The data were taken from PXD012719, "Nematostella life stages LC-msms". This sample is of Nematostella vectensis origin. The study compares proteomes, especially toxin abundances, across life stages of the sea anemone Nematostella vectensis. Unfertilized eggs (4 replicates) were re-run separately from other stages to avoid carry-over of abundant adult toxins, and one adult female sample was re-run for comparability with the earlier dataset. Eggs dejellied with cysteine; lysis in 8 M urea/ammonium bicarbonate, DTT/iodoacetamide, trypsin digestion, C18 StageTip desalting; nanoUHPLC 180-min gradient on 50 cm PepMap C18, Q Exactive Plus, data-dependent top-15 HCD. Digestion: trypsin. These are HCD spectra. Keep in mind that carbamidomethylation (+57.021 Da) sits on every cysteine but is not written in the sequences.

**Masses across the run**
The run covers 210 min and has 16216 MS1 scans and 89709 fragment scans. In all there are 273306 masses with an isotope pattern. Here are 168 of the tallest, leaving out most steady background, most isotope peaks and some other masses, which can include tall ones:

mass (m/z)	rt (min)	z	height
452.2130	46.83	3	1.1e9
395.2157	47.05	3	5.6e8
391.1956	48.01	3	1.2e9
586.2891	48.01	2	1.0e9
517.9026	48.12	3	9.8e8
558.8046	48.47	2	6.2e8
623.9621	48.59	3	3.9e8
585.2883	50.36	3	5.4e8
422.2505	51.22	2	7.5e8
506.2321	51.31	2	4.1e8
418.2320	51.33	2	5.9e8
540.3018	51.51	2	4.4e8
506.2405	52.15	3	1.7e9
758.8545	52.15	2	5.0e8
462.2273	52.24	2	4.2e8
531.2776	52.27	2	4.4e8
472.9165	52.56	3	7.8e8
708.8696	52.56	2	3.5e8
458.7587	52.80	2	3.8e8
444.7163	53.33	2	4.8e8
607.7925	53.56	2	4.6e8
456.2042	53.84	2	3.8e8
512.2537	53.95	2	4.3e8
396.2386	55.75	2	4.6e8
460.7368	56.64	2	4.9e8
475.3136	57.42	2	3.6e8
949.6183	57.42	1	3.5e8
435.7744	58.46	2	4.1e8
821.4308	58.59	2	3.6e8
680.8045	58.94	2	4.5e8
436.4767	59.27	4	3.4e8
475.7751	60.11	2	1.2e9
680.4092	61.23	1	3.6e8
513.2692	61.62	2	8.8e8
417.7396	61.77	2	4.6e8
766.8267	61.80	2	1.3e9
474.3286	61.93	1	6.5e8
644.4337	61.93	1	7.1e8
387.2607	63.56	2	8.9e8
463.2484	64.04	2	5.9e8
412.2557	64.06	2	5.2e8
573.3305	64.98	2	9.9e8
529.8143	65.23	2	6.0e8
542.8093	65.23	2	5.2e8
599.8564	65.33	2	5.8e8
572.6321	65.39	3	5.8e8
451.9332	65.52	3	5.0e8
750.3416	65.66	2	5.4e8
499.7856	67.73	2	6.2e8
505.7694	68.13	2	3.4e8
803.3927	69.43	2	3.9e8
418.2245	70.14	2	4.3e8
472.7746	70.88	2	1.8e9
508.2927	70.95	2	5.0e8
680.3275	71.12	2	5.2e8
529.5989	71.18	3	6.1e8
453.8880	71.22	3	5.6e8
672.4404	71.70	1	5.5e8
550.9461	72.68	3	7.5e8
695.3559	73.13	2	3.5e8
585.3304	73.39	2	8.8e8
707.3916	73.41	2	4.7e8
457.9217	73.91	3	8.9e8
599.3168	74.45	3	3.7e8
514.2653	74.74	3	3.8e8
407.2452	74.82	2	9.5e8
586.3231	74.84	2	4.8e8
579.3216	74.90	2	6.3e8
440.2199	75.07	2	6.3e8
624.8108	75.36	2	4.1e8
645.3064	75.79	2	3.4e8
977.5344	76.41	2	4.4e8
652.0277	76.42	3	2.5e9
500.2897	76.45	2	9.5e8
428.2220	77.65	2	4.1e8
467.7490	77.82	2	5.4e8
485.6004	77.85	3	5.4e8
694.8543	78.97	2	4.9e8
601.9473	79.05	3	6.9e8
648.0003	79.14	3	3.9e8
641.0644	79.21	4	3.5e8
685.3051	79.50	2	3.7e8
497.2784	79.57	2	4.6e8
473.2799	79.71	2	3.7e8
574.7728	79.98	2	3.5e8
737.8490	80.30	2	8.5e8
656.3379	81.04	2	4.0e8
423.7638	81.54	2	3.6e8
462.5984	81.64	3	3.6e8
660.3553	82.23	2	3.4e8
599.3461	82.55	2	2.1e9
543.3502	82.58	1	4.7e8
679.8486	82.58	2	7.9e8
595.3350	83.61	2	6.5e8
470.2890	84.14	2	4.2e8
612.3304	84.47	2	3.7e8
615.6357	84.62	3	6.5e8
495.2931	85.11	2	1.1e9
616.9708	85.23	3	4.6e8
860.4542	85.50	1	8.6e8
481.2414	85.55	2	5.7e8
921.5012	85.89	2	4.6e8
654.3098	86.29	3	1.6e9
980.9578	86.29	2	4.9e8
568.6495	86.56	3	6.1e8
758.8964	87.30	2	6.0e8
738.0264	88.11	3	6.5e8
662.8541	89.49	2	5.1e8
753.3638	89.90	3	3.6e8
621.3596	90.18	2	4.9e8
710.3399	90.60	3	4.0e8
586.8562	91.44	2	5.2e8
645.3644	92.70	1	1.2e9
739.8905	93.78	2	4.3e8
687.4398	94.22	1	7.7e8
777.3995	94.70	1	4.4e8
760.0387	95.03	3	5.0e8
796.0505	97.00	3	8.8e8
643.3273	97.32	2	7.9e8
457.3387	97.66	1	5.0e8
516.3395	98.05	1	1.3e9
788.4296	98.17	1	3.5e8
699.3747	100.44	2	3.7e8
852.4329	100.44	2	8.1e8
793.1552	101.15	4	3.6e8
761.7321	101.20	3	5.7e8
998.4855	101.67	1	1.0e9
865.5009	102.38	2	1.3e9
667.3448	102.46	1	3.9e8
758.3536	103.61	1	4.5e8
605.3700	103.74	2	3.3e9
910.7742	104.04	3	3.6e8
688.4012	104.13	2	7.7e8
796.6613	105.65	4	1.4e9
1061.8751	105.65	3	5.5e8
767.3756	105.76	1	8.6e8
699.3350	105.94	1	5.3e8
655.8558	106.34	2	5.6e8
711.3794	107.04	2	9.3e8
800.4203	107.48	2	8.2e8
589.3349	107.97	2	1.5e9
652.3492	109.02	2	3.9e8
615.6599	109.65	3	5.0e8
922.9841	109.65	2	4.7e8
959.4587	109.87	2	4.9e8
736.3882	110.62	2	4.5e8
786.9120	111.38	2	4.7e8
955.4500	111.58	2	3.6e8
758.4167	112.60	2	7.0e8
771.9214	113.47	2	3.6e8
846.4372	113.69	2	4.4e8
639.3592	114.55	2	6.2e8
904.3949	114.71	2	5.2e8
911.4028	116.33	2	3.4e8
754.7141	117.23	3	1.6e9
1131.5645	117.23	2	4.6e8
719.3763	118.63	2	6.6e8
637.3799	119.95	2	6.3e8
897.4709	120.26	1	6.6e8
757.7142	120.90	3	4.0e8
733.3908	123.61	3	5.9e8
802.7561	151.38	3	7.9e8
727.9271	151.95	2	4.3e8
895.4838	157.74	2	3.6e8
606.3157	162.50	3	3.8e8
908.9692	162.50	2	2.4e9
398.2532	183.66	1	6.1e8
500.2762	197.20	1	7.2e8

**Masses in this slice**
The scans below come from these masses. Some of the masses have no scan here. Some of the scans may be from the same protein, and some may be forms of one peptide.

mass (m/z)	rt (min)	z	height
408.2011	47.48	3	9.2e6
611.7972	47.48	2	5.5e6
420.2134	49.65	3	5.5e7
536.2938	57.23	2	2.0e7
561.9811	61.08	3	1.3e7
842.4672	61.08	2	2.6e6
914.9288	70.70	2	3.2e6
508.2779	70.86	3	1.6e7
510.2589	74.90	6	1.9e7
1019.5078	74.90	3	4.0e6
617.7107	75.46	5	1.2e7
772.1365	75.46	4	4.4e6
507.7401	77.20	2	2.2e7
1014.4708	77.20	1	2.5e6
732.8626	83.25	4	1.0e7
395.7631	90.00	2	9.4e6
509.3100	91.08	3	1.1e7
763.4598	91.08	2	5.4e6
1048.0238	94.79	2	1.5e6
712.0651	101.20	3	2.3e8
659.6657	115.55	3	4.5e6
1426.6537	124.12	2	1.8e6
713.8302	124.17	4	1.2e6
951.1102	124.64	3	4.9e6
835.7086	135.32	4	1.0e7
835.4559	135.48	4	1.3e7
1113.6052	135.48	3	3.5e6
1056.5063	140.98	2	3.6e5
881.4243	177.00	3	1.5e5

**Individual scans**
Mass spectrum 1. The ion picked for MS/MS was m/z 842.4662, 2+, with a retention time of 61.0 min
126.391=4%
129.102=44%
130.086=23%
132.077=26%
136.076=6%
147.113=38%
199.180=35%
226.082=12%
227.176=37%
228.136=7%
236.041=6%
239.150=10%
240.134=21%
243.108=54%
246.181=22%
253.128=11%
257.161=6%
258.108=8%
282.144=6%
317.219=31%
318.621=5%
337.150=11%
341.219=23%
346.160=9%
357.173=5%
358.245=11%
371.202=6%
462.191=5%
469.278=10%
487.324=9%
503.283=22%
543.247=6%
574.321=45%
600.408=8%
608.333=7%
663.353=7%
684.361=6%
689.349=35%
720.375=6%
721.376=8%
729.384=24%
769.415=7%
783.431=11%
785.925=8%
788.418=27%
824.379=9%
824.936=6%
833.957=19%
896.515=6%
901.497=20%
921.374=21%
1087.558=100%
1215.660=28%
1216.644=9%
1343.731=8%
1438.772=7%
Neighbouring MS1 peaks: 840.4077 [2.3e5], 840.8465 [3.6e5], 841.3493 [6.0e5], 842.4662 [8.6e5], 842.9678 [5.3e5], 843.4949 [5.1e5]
Sequences that fit:
1. LLNQKGELVDAGEAVK	confident, 99%
Assignments: 147.11 (y1); 246.18 (y2); 317.22 (y3); 503.28 (y5); 574.32 (y6); 689.35 (y7); 788.42 (y8); 901.50 (y9); 1087.56 (y11); 1215.66 (y12); 608.33 (y12 2+); 729.38 (y14 2+); 785.93 (y15 2+); 227.18 (b2); 341.22 (b3); 469.28 (b4); 783.43 (b7); 896.52 (b8); 684.36 (b13 2+); 769.42 (b15 2+); 129.10 (y1-H2O); 130.09 (y1-NH3); 663.35 (y13-H2O 2+); 720.38 (y14-H2O 2+); 199.18 (a2); 833.96 (prec-NH3 2+); 228.14 (LN internal); 243.11 (NQ internal); 257.16 (QK internal); 258.11 (AGE internal); 371.20 (NQK internal)

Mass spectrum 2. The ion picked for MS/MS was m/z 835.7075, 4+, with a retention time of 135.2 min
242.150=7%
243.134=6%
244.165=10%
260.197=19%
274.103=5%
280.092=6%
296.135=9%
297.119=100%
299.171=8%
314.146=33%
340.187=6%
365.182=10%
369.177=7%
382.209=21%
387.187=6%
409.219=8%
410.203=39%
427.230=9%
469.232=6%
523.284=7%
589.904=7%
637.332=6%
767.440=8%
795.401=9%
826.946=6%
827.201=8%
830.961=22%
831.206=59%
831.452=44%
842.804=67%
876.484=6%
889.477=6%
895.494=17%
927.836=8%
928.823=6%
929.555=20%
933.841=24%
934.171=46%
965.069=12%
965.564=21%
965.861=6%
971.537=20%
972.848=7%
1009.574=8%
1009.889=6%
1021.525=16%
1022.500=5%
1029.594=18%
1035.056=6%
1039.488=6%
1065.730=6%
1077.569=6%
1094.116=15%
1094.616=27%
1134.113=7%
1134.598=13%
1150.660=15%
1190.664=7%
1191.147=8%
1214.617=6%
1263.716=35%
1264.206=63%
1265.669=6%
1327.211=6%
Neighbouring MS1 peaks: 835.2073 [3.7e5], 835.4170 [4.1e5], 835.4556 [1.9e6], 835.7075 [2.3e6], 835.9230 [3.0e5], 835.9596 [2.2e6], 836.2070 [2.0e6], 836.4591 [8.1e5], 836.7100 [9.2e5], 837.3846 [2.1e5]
Sequences that fit:
1. QGQLLDGTPELEEAGKFSMEIVNRPLLILK at M+1	probable, 90%
Assignments: 260.20 (y2); 589.90 (y10 2+); 929.56 (y16 2+); 965.07 (y17 2+); 1029.59 (y18 2+); 1094.12 (y19 2+); 1150.66 (y20 2+); 767.44 (y20 3+); 1263.72 (y22 2+); 842.80 (y22 3+); 876.48 (y23 3+); 895.49 (y24 3+); 933.84 (y25 3+); 971.54 (y26 3+); 314.15 (b3); 427.23 (b4); 296.14 (b3-H2O); 297.12 (b3-NH3); 409.22 (b4-H2O); 410.20 (b4-NH3); 523.28 (b5-NH3); 637.33 (b6-H2O); 795.40 (b8-H2O); 830.96 (prec-H2O 4+); 831.21 (prec-NH3 4+); 242.15 (QL internal); 243.13 (EL internal); 274.10 (DGT internal); 299.17 (GQL internal); 340.19 (PEL internal); 387.19 (LDGT internal); 469.23 (PELE internal); 831.45 (prec-NH3 4+ iso1); 934.17 (y25 3+ iso1); 965.56 (y17 2+ iso1); 1094.62 (y19 2+ iso1)

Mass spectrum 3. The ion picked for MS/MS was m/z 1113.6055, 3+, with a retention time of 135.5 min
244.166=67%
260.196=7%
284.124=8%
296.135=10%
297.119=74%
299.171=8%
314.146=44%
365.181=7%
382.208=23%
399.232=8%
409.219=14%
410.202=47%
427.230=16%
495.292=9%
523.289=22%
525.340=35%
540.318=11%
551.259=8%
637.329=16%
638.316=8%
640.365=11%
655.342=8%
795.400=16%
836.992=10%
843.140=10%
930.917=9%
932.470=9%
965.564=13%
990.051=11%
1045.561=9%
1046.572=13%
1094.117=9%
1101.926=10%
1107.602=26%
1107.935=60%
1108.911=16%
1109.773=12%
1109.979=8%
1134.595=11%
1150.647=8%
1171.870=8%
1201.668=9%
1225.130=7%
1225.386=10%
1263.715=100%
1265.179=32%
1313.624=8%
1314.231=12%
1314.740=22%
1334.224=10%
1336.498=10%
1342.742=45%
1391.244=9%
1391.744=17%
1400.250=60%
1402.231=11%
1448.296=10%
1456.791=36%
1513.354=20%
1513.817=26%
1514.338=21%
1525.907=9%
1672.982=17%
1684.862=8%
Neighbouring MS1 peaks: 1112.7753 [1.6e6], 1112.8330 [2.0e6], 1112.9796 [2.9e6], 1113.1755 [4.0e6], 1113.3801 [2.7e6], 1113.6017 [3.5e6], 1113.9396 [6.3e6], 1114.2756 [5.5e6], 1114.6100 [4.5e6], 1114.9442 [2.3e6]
Sequences that fit:
1. QGQLLDGTPELEEAGKFSMEIVNRPLLILK	probable, 90%
Assignments: 260.20 (y2); 1525.91 (y13); 1672.98 (y14); 836.99 (y14 2+); 1094.12 (y19 2+); 1150.65 (y20 2+); 1263.72 (y22 2+); 1314.23 (y23 2+); 1342.74 (y24 2+); 1400.25 (y25 2+); 1456.79 (y26 2+); 1513.35 (y27 2+); 314.15 (b3); 427.23 (b4); 540.32 (b5); 655.34 (b6); 1334.22 (y24-NH3 2+); 1391.24 (y25-H2O 2+); 1391.74 (y25-NH3 2+); 1448.30 (y26-NH3 2+); 296.14 (b3-H2O); 297.12 (b3-NH3); 409.22 (b4-H2O); 410.20 (b4-NH3); 523.29 (b5-NH3); 637.33 (b6-H2O); 638.32 (b6-NH3); 795.40 (b8-H2O); 1134.60 (b11-H2O); 399.23 (a4); 1107.60 (prec-H2O 3+); 1107.94 (prec-NH3 3+); 299.17 (GQL internal); 1314.74 (y23 2+ iso1)

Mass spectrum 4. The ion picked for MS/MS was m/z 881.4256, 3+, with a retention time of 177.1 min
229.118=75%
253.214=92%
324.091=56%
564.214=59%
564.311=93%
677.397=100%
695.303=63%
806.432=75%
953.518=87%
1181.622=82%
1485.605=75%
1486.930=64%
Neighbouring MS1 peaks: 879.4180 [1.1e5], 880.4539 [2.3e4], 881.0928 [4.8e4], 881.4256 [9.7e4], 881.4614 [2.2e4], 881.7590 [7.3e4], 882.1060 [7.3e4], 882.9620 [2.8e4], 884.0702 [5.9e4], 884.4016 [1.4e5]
Sequences that fit:
1. VEGDGSISVSGEANSADLFEIFLER at M+1	probable, 85%
Assignments: 564.31 (y4); 677.40 (y5); 806.43 (y6); 953.52 (y7); 1181.62 (y9); 229.12 (b2)

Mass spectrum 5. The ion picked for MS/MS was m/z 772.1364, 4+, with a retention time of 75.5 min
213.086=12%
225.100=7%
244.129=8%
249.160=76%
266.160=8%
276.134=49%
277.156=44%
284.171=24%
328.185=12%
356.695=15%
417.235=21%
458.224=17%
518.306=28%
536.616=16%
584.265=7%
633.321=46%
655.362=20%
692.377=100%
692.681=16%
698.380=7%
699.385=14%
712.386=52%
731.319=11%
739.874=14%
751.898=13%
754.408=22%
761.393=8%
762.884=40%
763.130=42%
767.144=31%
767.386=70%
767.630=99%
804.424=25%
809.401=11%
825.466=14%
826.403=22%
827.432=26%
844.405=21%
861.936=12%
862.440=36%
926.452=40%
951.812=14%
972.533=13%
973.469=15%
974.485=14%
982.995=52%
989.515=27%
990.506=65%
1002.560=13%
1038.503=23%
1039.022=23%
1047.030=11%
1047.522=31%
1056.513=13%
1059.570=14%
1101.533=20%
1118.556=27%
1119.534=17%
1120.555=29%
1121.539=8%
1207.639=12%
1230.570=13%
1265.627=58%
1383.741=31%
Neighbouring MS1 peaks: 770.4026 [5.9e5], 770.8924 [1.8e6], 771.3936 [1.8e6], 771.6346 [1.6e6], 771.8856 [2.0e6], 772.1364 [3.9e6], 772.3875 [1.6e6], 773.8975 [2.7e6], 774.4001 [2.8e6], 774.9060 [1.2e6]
Sequences that fit:
1. ETAGKDELFQLEDSHPQVSFIGHTNKR at M+2	confident, 99%
Assignments: 518.31 (y4); 655.36 (y5); 328.19 (y5 2+); 712.39 (y6); 356.70 (y6 2+); 825.47 (y7); 972.53 (y8); 1059.57 (y9); 1383.74 (y12); 692.38 (y12 2+); 804.42 (y14 2+); 536.62 (y14 3+); 861.94 (y15 2+); 926.45 (y16 2+); 983.00 (y17 2+); 1047.03 (y18 2+); 1120.56 (y19 2+); 951.81 (y25 3+); 244.13 (b5 2+); 731.32 (b7); 844.41 (b8); 1119.53 (b10); 751.90 (y13-H2O 2+); 974.49 (y17-NH3 2+); 1038.50 (y18-NH3 2+); 213.09 (b2-H2O); 584.27 (b6-H2O); 826.40 (b8-H2O); 973.47 (b9-H2O); 1101.53 (b10-H2O); 767.39 (prec-NH3 4+); 225.10 (SH internal); 276.13 (FQ internal); 767.63 (prec-NH3 4+ iso1); 862.44 (y15 2+ iso1)

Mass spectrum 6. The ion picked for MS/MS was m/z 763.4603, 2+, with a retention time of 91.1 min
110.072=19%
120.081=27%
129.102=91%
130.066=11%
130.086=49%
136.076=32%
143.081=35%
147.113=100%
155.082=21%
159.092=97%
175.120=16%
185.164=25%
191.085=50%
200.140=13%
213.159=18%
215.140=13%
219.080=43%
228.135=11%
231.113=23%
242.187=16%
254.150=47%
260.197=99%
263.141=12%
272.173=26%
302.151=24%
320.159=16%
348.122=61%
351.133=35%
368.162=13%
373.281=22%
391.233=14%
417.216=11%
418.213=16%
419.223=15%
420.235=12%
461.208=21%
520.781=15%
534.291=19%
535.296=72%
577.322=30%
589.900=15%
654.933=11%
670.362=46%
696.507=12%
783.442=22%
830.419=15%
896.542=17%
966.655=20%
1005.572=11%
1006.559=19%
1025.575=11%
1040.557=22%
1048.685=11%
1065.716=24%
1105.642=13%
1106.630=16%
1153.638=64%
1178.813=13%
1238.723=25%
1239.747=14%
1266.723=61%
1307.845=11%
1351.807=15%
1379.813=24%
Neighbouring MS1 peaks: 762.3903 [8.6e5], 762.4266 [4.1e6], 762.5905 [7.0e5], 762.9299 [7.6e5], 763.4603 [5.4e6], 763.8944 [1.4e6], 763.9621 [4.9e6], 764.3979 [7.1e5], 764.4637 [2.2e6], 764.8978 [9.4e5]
Sequences that fit:
1. SMEIVNRPLLILK	confident, 99%
Assignments: 147.11 (y1); 260.20 (y2); 373.28 (y3); 696.51 (y6); 966.66 (y8); 1065.72 (y9); 589.90 (y10 2+); 1307.85 (y11); 219.08 (b2); 348.12 (b3); 461.21 (b4); 830.42 (b7); 1040.56 (b9); 520.78 (b9 2+); 1153.64 (b10); 577.32 (b10 2+); 1266.72 (b11); 1379.81 (b12); 129.10 (y1-H2O); 130.09 (y1-NH3); 242.19 (y2-H2O); 1048.69 (y9-NH3); 191.09 (a2); 1238.72 (a11); 1351.81 (a12); 185.16 (IV-CO internal); 213.16 (IV internal)

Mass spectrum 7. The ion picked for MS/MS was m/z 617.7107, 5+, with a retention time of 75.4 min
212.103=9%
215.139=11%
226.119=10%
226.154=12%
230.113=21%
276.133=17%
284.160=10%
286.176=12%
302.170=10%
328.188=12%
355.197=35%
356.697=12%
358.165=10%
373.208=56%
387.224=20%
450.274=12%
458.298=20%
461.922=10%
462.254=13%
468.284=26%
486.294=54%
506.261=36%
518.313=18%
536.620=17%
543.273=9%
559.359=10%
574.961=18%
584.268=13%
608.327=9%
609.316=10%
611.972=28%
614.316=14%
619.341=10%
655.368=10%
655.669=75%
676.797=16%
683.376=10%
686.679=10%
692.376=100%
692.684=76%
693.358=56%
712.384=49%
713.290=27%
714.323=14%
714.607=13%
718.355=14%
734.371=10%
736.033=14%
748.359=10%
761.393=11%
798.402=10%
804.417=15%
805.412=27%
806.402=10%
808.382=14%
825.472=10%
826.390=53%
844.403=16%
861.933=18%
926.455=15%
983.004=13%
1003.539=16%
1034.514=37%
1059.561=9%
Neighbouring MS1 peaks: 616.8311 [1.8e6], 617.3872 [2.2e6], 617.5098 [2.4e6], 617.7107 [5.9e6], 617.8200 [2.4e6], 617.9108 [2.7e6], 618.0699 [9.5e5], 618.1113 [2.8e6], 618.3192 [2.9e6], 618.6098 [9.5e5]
Sequences that fit:
1. ETAGKDELFQLEDSHPQVSFIGHTNKR at M+1	probable, 90%
Assignments: 518.31 (y4); 655.37 (y5); 328.19 (y5 2+); 712.38 (y6); 356.70 (y6 2+); 825.47 (y7); 1059.56 (y9); 692.38 (y12 2+); 461.92 (y12 3+); 804.42 (y14 2+); 536.62 (y14 3+); 861.93 (y15 2+); 574.96 (y15 3+); 926.46 (y16 2+); 983.00 (y17 2+); 655.67 (y17 3+); 844.40 (b8); 683.38 (y12-H2O 2+); 584.27 (b6-H2O); 826.39 (b8-H2O); 212.10 (TAG-H2O internal); 230.11 (TAG internal); 462.25 (y12 3+ iso1)

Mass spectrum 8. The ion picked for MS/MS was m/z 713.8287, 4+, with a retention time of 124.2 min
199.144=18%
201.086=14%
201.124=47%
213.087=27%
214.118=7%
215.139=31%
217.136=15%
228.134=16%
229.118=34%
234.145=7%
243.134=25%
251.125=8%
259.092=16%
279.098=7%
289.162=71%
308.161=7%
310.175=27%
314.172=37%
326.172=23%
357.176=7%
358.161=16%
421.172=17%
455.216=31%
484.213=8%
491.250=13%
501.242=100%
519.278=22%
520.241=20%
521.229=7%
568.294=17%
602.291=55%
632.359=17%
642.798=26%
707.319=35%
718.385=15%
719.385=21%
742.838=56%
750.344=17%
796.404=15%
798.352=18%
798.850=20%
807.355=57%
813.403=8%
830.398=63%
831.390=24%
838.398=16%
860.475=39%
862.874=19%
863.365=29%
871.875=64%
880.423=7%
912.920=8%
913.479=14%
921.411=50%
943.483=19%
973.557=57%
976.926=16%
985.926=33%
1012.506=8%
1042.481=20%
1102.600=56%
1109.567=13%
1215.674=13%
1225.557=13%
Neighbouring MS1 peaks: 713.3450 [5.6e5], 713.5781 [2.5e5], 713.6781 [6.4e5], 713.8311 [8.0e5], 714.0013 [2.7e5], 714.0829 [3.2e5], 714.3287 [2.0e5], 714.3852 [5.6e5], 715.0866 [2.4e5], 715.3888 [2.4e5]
Sequences that fit:
1. AAYDVFTLEVEEAESEEERGTWYK at M+1	probable, 90%
Assignments: 310.18 (y2); 642.80 (y10 2+); 707.32 (y11 2+); 742.84 (y12 2+); 807.36 (y13 2+); 871.88 (y14 2+); 921.41 (y15 2+); 985.93 (y16 2+); 1042.48 (y17 2+); 421.17 (b4); 520.24 (b5); 1109.57 (b10); 798.35 (y13-H2O 2+); 798.85 (y13-NH3 2+); 862.87 (y14-H2O 2+); 863.37 (y14-NH3 2+); 976.93 (y16-H2O 2+); 750.34 (b7-H2O); 358.16 (EVE internal); 491.25 (FTLE internal)

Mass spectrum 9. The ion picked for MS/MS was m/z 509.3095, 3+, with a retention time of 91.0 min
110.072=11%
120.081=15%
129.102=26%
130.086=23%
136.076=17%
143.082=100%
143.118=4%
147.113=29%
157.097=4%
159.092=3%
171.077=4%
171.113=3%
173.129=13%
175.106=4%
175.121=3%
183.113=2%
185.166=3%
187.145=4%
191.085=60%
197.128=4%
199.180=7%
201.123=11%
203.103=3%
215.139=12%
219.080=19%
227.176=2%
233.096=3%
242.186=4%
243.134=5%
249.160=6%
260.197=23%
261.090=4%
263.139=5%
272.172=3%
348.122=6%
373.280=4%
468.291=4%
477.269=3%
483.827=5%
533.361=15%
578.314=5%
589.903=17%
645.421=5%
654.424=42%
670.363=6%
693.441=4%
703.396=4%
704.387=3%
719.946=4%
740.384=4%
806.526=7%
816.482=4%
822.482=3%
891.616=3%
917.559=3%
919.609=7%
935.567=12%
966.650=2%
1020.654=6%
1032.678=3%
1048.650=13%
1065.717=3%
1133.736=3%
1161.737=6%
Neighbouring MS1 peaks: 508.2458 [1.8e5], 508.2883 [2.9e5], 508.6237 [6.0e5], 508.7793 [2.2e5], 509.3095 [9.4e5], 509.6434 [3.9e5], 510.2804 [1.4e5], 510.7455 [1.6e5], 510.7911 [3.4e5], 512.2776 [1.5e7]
Same neutral mass as scan 6, at another charge and at about the same time. Shared peaks include scan 6's b2, b3, y1, y2, y3, y8, y9 and y10 2+.
Sequences that fit:
1. SMEIVNRPLLILK	confident, 99%
Assignments: 147.11 (y1); 260.20 (y2); 373.28 (y3); 187.15 (y3 2+); 966.65 (y8); 483.83 (y8 2+); 1065.72 (y9); 533.36 (y9 2+); 589.90 (y10 2+); 654.42 (y11 2+); 719.95 (y12 2+); 219.08 (b2); 348.12 (b3); 129.10 (y1-H2O); 130.09 (y1-NH3); 242.19 (y2-H2O); 645.42 (y11-H2O 2+); 191.09 (a2); 199.18 (LL-CO internal); 215.14 (EI-CO internal); 227.18 (LL internal); 233.10 (ME-CO internal); 243.13 (EI internal); 261.09 (ME internal)

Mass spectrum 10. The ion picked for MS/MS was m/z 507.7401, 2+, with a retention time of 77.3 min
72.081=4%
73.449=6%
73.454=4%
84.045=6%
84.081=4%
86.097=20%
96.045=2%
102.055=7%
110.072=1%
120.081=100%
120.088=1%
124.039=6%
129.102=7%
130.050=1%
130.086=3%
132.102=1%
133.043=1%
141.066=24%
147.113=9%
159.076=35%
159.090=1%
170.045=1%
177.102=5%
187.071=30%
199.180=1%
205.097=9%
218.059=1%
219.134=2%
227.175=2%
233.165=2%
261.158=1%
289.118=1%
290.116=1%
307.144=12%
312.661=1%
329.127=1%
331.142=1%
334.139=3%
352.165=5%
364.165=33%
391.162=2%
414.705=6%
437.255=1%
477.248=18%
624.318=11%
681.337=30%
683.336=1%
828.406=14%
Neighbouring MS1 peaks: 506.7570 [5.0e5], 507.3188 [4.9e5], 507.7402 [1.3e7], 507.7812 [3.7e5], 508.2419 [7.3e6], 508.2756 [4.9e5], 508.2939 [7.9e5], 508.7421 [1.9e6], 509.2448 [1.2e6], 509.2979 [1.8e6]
Sequences that fit:
1. GEFGFIGCK	confident, 99%
Assignments: 147.11 (y1); 307.14 (y2); 364.17 (y3); 477.25 (y4); 624.32 (y5); 312.66 (y5 2+); 681.34 (y6); 828.41 (y7); 414.71 (y7 2+); 187.07 (b2); 334.14 (b3); 391.16 (b4); 129.10 (y1-H2O); 130.09 (y1-NH3); 290.12 (y2-NH3); 159.08 (a2); 177.10 (FG-CO internal); 205.10 (FG internal); 218.06 (GC internal); 233.17 (FI-CO internal); 261.16 (FI internal); 331.14 (IGC internal); 352.17 (FGF internal); 84.05 (imm. E-H2O); 84.08 (imm. K-NH3); 86.10 (imm. L/I); 102.06 (imm. E); 120.08 (imm. F); 133.04 (imm. C(cam))

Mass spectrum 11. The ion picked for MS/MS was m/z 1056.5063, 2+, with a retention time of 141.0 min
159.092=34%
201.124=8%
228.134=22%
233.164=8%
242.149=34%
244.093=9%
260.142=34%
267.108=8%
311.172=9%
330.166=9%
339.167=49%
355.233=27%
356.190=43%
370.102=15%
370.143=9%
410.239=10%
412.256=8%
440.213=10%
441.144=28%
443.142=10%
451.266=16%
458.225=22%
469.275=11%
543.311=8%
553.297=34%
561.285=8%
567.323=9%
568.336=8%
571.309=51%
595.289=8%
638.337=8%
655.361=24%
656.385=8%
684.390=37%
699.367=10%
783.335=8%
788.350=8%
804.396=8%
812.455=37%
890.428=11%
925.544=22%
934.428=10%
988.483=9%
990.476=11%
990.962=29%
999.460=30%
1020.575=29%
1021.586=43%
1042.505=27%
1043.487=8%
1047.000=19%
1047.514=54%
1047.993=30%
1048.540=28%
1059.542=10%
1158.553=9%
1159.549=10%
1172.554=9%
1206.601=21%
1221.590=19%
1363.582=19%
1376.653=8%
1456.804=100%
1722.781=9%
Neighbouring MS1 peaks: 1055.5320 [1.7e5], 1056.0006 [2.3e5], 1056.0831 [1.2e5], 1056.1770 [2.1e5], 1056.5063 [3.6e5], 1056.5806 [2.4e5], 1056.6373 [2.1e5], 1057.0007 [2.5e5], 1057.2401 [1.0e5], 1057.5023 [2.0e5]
Sequences that fit: unassigned

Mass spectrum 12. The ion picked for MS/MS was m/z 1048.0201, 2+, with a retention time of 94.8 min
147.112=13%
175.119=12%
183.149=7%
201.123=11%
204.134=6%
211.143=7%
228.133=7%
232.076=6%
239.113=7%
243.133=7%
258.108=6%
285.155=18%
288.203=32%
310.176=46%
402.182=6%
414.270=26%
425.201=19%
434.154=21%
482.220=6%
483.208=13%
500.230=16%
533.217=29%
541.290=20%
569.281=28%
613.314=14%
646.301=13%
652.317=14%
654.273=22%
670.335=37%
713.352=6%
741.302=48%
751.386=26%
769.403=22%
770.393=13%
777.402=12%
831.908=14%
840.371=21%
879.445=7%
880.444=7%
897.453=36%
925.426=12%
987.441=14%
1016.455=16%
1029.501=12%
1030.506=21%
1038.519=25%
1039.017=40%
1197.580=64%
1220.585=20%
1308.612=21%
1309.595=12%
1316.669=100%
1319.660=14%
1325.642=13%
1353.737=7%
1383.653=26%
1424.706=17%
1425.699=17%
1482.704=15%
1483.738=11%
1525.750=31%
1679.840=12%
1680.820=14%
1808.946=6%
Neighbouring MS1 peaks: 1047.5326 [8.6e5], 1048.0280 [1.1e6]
Sequences that fit:
1. GINFHTVQPLFVSGGDDYK at M+1	probable, 90%
Assignments: 147.11 (y1); 310.18 (y2); 425.20 (y3); 654.27 (y6); 741.30 (y7); 840.37 (y8); 987.44 (y9); 1197.58 (y11); 1325.64 (y12); 1424.71 (y13); 1525.75 (y14); 831.91 (y15 2+); 285.16 (b3); 569.28 (b5); 670.34 (b6); 769.40 (b7); 897.45 (b8); 1353.74 (b12); 1308.61 (y12-NH3); 652.32 (b6-H2O); 751.39 (b7-H2O); 879.45 (b8-H2O); 541.29 (a5); 1038.52 (prec-H2O 2+); 1039.02 (prec-NH3 2+); 183.15 (PL-CO internal); 201.12 (TV internal); 211.14 (PL internal); 228.13 (IN internal); 239.11 (HT internal); 880.44 (b8-H2O iso1); 1425.70 (y13 iso1)

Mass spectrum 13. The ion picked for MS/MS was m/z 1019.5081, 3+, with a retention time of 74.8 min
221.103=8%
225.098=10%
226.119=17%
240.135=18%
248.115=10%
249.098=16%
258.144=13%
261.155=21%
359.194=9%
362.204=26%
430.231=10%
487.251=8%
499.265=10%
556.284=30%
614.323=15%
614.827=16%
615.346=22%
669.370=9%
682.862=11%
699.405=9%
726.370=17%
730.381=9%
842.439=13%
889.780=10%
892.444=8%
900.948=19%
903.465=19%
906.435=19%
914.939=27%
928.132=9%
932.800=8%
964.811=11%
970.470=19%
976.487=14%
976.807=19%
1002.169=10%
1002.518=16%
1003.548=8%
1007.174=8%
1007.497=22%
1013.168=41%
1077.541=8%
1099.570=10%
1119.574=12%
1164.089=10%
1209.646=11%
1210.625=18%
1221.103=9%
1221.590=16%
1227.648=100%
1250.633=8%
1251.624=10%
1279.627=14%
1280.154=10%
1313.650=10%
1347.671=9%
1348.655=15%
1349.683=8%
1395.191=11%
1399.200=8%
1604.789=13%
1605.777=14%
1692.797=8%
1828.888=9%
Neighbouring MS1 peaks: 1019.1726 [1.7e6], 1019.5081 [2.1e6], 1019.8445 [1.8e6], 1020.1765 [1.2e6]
Sequences that fit:
1. KETAGKDELFQLEDSHPQVSFIGHTNK at M+1	confident, 98%
Assignments: 261.16 (y2); 362.20 (y3); 499.27 (y4); 556.28 (y5); 669.37 (y6); 903.47 (y8); 1002.52 (y9); 1227.65 (y11); 614.32 (y11 2+); 682.86 (y12 2+); 726.37 (y13 2+); 1221.10 (y21 2+); 1313.65 (y23 2+); 258.14 (b2); 359.19 (b3); 430.23 (b4); 487.25 (b5); 615.35 (b6); 730.38 (b7); 1119.57 (b10); 1604.79 (b14); 1828.89 (b16); 914.94 (b16 2+); 1250.63 (b22 2+); 1347.67 (b24 2+); 1209.65 (y11-H2O); 1210.63 (y11-NH3); 240.14 (b2-H2O); 906.44 (b16-NH3 2+); 1013.17 (prec-H2O 3+); 225.10 (SH internal); 226.12 (PQ internal); 614.83 (y11 2+ iso1)

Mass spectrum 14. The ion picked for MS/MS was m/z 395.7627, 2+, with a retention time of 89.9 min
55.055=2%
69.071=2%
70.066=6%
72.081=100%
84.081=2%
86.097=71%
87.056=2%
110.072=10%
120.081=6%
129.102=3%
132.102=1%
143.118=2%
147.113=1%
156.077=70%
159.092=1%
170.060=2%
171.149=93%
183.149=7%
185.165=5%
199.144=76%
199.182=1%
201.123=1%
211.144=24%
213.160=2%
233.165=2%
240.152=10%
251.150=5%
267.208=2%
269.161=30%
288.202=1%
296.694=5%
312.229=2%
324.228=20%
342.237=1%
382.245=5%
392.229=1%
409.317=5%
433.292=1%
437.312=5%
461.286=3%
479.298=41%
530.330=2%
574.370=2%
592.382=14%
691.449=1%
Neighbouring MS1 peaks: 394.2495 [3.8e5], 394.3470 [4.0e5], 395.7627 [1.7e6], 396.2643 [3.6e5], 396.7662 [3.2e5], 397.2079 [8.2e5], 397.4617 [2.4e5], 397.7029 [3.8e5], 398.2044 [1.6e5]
Sequences that fit:
1. VVFKGLK	probable, 85%
Assignments: 147.11 (y1); 592.38 (y5); 296.69 (y5 2+); 691.45 (y6); 199.14 (b2); 129.10 (y1-H2O); 171.15 (a2); 72.08 (imm. V); 84.08 (imm. K-NH3); 86.10 (imm. L/I); 120.08 (imm. F)

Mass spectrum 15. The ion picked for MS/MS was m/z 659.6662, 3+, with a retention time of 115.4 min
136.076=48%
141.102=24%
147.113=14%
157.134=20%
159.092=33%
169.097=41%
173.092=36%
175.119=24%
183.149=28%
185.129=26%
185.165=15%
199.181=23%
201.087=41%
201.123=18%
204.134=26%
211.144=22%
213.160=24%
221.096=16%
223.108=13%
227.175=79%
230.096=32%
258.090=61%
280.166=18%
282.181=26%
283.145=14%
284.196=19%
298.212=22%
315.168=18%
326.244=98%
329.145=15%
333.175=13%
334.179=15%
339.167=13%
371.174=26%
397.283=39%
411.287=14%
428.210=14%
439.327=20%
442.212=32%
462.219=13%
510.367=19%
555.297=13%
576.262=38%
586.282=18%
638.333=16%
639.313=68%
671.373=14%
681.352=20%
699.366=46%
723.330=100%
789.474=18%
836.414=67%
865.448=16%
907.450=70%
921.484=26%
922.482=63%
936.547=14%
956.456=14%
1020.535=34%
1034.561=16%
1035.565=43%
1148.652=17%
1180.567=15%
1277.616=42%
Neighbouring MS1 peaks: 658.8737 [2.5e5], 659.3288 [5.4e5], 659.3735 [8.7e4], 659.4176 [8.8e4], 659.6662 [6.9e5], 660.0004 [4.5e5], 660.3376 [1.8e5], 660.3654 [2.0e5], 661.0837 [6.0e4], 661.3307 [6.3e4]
Sequences that fit:
1. AEAGVTGIPCLAIFNEEGK at M+1	confident, 99%
Assignments: 147.11 (y1); 204.13 (y2); 333.18 (y3); 462.22 (y4); 576.26 (y5); 723.33 (y6); 836.41 (y7); 907.45 (y8); 1020.54 (y9); 1180.57 (y10); 1277.62 (y11); 639.31 (y11 2+); 201.09 (b2); 329.15 (b4); 428.21 (b5); 586.28 (b7); 699.37 (b8); 956.46 (b10); 315.17 (y3-H2O); 681.35 (b8-H2O); 173.09 (a2); 671.37 (a8); 298.21 (LAI internal); 371.17 (IPC internal); 442.21 (PCLA internal); 555.30 (PCLAI internal)

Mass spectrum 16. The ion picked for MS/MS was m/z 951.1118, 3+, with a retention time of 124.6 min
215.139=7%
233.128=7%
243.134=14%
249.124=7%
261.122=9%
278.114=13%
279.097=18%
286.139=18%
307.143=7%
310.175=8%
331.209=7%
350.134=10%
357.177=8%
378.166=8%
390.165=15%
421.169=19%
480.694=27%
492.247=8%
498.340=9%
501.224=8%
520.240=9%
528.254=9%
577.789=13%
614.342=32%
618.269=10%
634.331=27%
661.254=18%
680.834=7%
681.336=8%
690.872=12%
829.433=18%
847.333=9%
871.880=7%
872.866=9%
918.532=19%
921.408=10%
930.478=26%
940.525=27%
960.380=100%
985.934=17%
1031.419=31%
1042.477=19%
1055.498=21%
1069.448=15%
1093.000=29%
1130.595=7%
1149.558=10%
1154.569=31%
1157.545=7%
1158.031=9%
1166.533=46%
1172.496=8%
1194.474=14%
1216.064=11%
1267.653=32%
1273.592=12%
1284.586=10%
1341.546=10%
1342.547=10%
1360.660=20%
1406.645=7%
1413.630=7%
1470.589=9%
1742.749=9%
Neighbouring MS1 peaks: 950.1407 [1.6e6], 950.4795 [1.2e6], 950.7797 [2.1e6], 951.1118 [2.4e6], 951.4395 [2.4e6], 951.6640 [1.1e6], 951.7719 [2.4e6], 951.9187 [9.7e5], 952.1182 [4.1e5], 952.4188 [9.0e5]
Sequences that fit:
1. AAYDVFTLEVEEAESEEERGTWYK	probable, 90%
Assignments: 310.18 (y2); 1284.59 (y10); 1413.63 (y11); 1742.75 (y14); 871.88 (y14 2+); 921.41 (y15 2+); 985.93 (y16 2+); 1042.48 (y17 2+); 1093.00 (y18 2+); 1166.53 (y19 2+); 1216.06 (y20 2+); 1273.59 (y21 2+); 421.17 (b4); 520.24 (b5); 1158.03 (y19-NH3 2+); 492.25 (a5); 350.13 (AYD internal); 378.17 (YDV internal)

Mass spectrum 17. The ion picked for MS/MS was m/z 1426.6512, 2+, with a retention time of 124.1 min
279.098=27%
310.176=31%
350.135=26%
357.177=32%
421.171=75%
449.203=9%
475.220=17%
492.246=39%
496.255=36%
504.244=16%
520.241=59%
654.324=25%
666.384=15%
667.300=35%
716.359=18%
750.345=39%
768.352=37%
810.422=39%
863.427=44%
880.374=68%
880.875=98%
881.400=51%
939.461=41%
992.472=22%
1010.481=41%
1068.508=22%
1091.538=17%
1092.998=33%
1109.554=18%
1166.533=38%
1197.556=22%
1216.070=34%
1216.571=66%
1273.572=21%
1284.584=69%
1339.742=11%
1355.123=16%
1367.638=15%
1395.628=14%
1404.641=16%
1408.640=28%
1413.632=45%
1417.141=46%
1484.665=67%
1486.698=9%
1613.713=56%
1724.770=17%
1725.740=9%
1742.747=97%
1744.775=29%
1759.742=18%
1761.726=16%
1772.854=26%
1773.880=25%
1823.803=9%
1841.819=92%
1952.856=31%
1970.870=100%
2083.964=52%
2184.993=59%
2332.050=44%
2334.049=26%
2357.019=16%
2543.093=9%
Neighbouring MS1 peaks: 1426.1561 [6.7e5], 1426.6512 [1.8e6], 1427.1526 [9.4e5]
Sequences that fit:
1. AAYDVFTLEVEEAESEEERGTWYK at M+1	confident, 99%
Assignments: 310.18 (y2); 496.26 (y3); 654.32 (y5); 810.42 (y6); 939.46 (y7); 1068.51 (y8); 1197.56 (y9); 1284.58 (y10); 1413.63 (y11); 1484.67 (y12); 1613.71 (y13); 1742.75 (y14); 1841.82 (y15); 1970.87 (y16); 2083.96 (y17); 2184.99 (y18); 1093.00 (y18 2+); 2332.05 (y19); 1166.53 (y19 2+); 1216.07 (y20 2+); 1273.57 (y21 2+); 1355.12 (y22 2+); 421.17 (b4); 520.24 (b5); 667.30 (b6); 768.35 (b7); 1010.48 (b9); 1109.55 (b10); 1367.64 (b12); 1395.63 (y11-H2O); 1725.74 (y14-NH3); 1823.80 (y15-H2O); 1952.86 (y16-H2O); 750.35 (b7-H2O); 863.43 (b8-H2O); 992.47 (b9-H2O); 1091.54 (b10-H2O); 492.25 (a5); 1417.14 (prec-H2O 2+); 279.10 (YD internal); 350.14 (AYD internal); 449.20 (AYDV internal); 1216.57 (y20 2+ iso1)

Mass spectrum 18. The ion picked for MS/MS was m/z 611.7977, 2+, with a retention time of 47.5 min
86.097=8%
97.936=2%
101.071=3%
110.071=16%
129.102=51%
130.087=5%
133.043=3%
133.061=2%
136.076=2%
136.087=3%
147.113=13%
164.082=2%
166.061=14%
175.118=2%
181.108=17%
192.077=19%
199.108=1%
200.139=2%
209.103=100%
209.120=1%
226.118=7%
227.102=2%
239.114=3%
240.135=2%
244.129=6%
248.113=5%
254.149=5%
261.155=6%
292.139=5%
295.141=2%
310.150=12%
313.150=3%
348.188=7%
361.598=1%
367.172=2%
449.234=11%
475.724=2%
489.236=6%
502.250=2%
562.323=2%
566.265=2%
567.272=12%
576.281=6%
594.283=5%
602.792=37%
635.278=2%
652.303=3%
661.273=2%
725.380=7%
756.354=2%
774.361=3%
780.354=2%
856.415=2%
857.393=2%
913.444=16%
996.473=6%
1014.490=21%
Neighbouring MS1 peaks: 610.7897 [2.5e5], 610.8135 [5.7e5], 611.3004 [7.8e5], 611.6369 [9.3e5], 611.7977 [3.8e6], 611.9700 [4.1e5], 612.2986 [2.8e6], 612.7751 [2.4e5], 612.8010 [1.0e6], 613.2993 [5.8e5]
Sequences that fit:
1. AHTGMYLTSNK	confident, 99%
Assignments: 147.11 (y1); 261.16 (y2); 348.19 (y3); 449.23 (y4); 562.32 (y5); 725.38 (y6); 856.42 (y7); 913.44 (y8); 1014.49 (y9); 576.28 (y10 2+); 209.10 (b2); 310.15 (b3); 367.17 (b4); 661.27 (b6); 774.36 (b7); 129.10 (y1-H2O); 130.09 (y1-NH3); 244.13 (y2-NH3); 996.47 (y9-H2O); 567.27 (y10-H2O 2+); 292.14 (b3-H2O); 756.35 (b7-H2O); 857.39 (b8-H2O); 181.11 (a2); 602.79 (prec-H2O 2+); 239.11 (HT internal); 86.10 (imm. L/I); 110.07 (imm. H); 136.08 (imm. Y)

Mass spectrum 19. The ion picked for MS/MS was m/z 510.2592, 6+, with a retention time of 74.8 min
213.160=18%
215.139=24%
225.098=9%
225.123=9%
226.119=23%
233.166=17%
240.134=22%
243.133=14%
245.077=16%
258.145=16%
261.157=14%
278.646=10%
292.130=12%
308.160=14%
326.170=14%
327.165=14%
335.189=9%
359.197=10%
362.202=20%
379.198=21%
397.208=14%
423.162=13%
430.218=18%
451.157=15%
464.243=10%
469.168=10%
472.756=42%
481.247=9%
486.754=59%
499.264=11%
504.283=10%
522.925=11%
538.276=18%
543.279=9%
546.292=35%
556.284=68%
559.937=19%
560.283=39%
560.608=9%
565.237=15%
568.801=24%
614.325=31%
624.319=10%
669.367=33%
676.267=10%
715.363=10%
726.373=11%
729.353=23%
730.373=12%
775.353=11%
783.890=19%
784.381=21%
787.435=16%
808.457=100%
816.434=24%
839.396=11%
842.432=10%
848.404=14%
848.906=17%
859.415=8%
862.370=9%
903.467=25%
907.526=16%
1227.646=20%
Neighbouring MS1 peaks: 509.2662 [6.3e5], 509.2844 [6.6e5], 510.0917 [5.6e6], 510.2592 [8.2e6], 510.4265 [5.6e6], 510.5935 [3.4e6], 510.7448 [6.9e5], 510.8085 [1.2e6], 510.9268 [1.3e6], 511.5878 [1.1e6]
Sequences that fit:
1. KETAGKDELFQLEDSHPQVSFIGHTNK at M+1	confident, 99%
Assignments: 261.16 (y2); 362.20 (y3); 499.26 (y4); 556.28 (y5); 278.65 (y5 2+); 669.37 (y6); 335.19 (y6 2+); 816.43 (y7); 903.47 (y8); 1227.65 (y11); 614.33 (y11 2+); 726.37 (y13 2+); 783.89 (y14 2+); 522.93 (y14 3+); 848.40 (y15 2+); 258.15 (b2); 359.20 (b3); 730.37 (b7); 859.42 (b8); 430.22 (b8 2+); 486.75 (b9 2+); 560.28 (b10 2+); 624.32 (b11 2+); 481.25 (y4-H2O); 538.28 (y5-H2O); 839.40 (y15-H2O 2+); 240.13 (b2-H2O); 215.14 (EL-CO internal); 225.10 (SH internal); 225.12 (EL-H2O internal); 226.12 (PQ internal); 243.13 (EL internal); 245.08 (DE internal); 469.17 (EDSH internal); 848.91 (y15 2+ iso1)

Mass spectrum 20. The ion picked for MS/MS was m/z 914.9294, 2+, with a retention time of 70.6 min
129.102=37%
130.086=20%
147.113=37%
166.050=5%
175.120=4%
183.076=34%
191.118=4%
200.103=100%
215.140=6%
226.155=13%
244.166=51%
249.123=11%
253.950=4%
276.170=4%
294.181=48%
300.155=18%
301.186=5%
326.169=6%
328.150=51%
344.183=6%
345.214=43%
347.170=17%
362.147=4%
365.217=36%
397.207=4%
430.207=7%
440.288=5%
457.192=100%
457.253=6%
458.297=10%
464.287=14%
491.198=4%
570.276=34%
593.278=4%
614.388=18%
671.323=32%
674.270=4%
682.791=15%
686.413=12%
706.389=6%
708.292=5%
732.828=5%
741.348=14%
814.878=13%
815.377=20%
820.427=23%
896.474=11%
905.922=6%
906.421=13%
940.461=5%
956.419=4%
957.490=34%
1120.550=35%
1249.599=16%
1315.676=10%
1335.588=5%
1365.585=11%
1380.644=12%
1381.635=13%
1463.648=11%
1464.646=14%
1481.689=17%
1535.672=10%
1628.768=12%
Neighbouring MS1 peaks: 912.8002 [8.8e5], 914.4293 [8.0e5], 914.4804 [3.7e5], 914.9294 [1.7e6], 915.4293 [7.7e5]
Sequences that fit:
1. AQFTMEYHNNQVAFK at M+1	confident, 99%
Assignments: 147.11 (y1); 294.18 (y2); 365.22 (y3); 464.29 (y4); 706.39 (y6); 820.43 (y7); 957.49 (y8); 1120.55 (y9); 1249.60 (y10); 1380.64 (y11); 1481.69 (y12); 741.35 (y12 2+); 1628.77 (y13); 814.88 (y13 2+); 200.10 (b2); 347.17 (b3); 708.29 (b6); 682.79 (b11 2+); 1463.65 (b12); 129.10 (y1-H2O); 130.09 (y1-NH3); 276.17 (y2-H2O); 940.46 (y8-NH3); 1464.65 (y12-NH3); 732.83 (y12-NH3 2+); 183.08 (b2-NH3); 430.21 (b4-H2O); 674.27 (b11-NH3 2+); 905.92 (prec-NH3 2+); 249.12 (FT internal); 815.38 (y13 2+ iso1); 906.42 (prec-NH3 2+ iso1); 1381.64 (y11 iso1)

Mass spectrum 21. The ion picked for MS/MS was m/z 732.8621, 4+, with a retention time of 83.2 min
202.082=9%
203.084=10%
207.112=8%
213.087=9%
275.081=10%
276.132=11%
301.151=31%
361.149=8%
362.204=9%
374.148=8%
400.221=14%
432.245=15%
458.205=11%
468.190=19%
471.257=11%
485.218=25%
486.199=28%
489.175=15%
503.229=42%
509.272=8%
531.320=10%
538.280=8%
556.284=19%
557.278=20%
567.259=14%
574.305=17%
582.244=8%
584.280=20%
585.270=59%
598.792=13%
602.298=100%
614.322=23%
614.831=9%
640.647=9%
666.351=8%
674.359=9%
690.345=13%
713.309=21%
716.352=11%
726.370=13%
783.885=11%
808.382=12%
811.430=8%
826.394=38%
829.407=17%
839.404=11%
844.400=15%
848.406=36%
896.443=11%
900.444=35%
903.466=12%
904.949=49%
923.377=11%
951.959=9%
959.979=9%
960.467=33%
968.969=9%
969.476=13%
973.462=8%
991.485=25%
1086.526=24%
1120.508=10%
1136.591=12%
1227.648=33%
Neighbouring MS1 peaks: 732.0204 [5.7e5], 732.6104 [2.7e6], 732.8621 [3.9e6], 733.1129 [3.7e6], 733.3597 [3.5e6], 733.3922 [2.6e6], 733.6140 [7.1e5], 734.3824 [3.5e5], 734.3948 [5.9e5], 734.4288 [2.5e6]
Sequences that fit:
1. ETAGKDELFQLEDSHPQVSFIGHTNK at M+1	probable, 85%
Assignments: 362.20 (y3); 556.28 (y5); 903.47 (y8); 1227.65 (y11); 614.32 (y11 2+); 726.37 (y13 2+); 783.89 (y14 2+); 848.41 (y15 2+); 904.95 (y16 2+); 968.97 (y17 2+); 844.40 (b8); 991.49 (b9); 538.28 (y5-H2O); 557.28 (y10-NH3 2+); 839.40 (y15-H2O 2+); 896.44 (y16-NH3 2+); 959.98 (y17-H2O 2+); 960.47 (y17-NH3 2+); 213.09 (b2-H2O); 713.31 (b7-H2O); 826.39 (b8-H2O); 973.46 (b9-H2O); 301.15 (GKD internal); 969.48 (y17 2+ iso1)

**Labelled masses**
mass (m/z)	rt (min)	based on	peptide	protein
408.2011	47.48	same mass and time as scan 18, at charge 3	AHTGMYLTSNK	Fascin (A7RUD3)
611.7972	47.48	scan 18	AHTGMYLTSNK	Fascin (A7RUD3)
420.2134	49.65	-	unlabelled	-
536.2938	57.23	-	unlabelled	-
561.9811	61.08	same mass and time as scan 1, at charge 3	LLNQKGELVDAGEAVK	Thioredoxin domain-containing protein (A7SM08)
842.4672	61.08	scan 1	LLNQKGELVDAGEAVK	Thioredoxin domain-containing protein (A7SM08)
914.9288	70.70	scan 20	AQFTMEYHNNQVAFK at M+1	Fascin (A7RUD3)
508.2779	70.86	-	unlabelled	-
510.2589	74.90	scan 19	KETAGKDELFQLEDSHPQVSFIGHTNK at M+1	Fascin (A7RUD3)
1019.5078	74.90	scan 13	KETAGKDELFQLEDSHPQVSFIGHTNK at M+1	Fascin (A7RUD3)
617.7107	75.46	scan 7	ETAGKDELFQLEDSHPQVSFIGHTNKR at M+1	Fascin (A7RUD3)
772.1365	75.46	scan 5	ETAGKDELFQLEDSHPQVSFIGHTNKR at M+2	Fascin (A7RUD3)
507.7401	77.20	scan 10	GEFGFIGCK	Fascin (A7RUD3)
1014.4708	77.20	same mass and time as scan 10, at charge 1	GEFGFIGCK	Fascin (A7RUD3)
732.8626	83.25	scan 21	ETAGKDELFQLEDSHPQVSFIGHTNK at M+1	Fascin (A7RUD3)
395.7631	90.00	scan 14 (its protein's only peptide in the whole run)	VVFKGLK	N-sulfoglucosamine sulfohydrolase (A7SN32) (rests on one peptide)
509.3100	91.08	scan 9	SMEIVNRPLLILK	Fascin (A7RUD3)
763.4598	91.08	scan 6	SMEIVNRPLLILK	Fascin (A7RUD3)
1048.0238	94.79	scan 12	GINFHTVQPLFVSGGDDYK at M+1	Coatomer subunit alpha (A7S9A4)
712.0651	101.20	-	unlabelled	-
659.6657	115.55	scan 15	AEAGVTGIPCLAIFNEEGK at M+1	Thioredoxin domain-containing protein (A7SM08)
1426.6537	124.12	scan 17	AAYDVFTLEVEEAESEEERGTWYK at M+1	Fascin (A7RUD3)
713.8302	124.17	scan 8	AAYDVFTLEVEEAESEEERGTWYK at M+1	Fascin (A7RUD3)
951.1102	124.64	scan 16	AAYDVFTLEVEEAESEEERGTWYK	Fascin (A7RUD3)
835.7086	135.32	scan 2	QGQLLDGTPELEEAGKFSMEIVNRPLLILK at M+1	Fascin (A7RUD3)
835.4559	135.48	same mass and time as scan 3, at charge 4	QGQLLDGTPELEEAGKFSMEIVNRPLLILK	Fascin (A7RUD3)
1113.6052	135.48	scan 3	QGQLLDGTPELEEAGKFSMEIVNRPLLILK	Fascin (A7RUD3)
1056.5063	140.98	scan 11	unlabelled	-
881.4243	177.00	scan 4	VEGDGSISVSGEANSADLFEIFLER at M+1	Fascin (A7RUD3)

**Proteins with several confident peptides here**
- Scans 1 and 15: 2 peptides of Thioredoxin domain-containing protein (NEMVEDRAFT_v1g246117, A7SM08). These scans cover residues 20-35 and 113-131 of its 159 residues.
- Scans 2, 3, 4, 5, 6, 7, 8, 9, 10, 13, 16, 17, 18, 19, 20 and 21: 10 peptides of Fascin (NEMVEDRAFT_v1g182068, A7RUD3). These scans cover residues 231-258, 318-382, 393-416 and 427-451 of its 488 residues.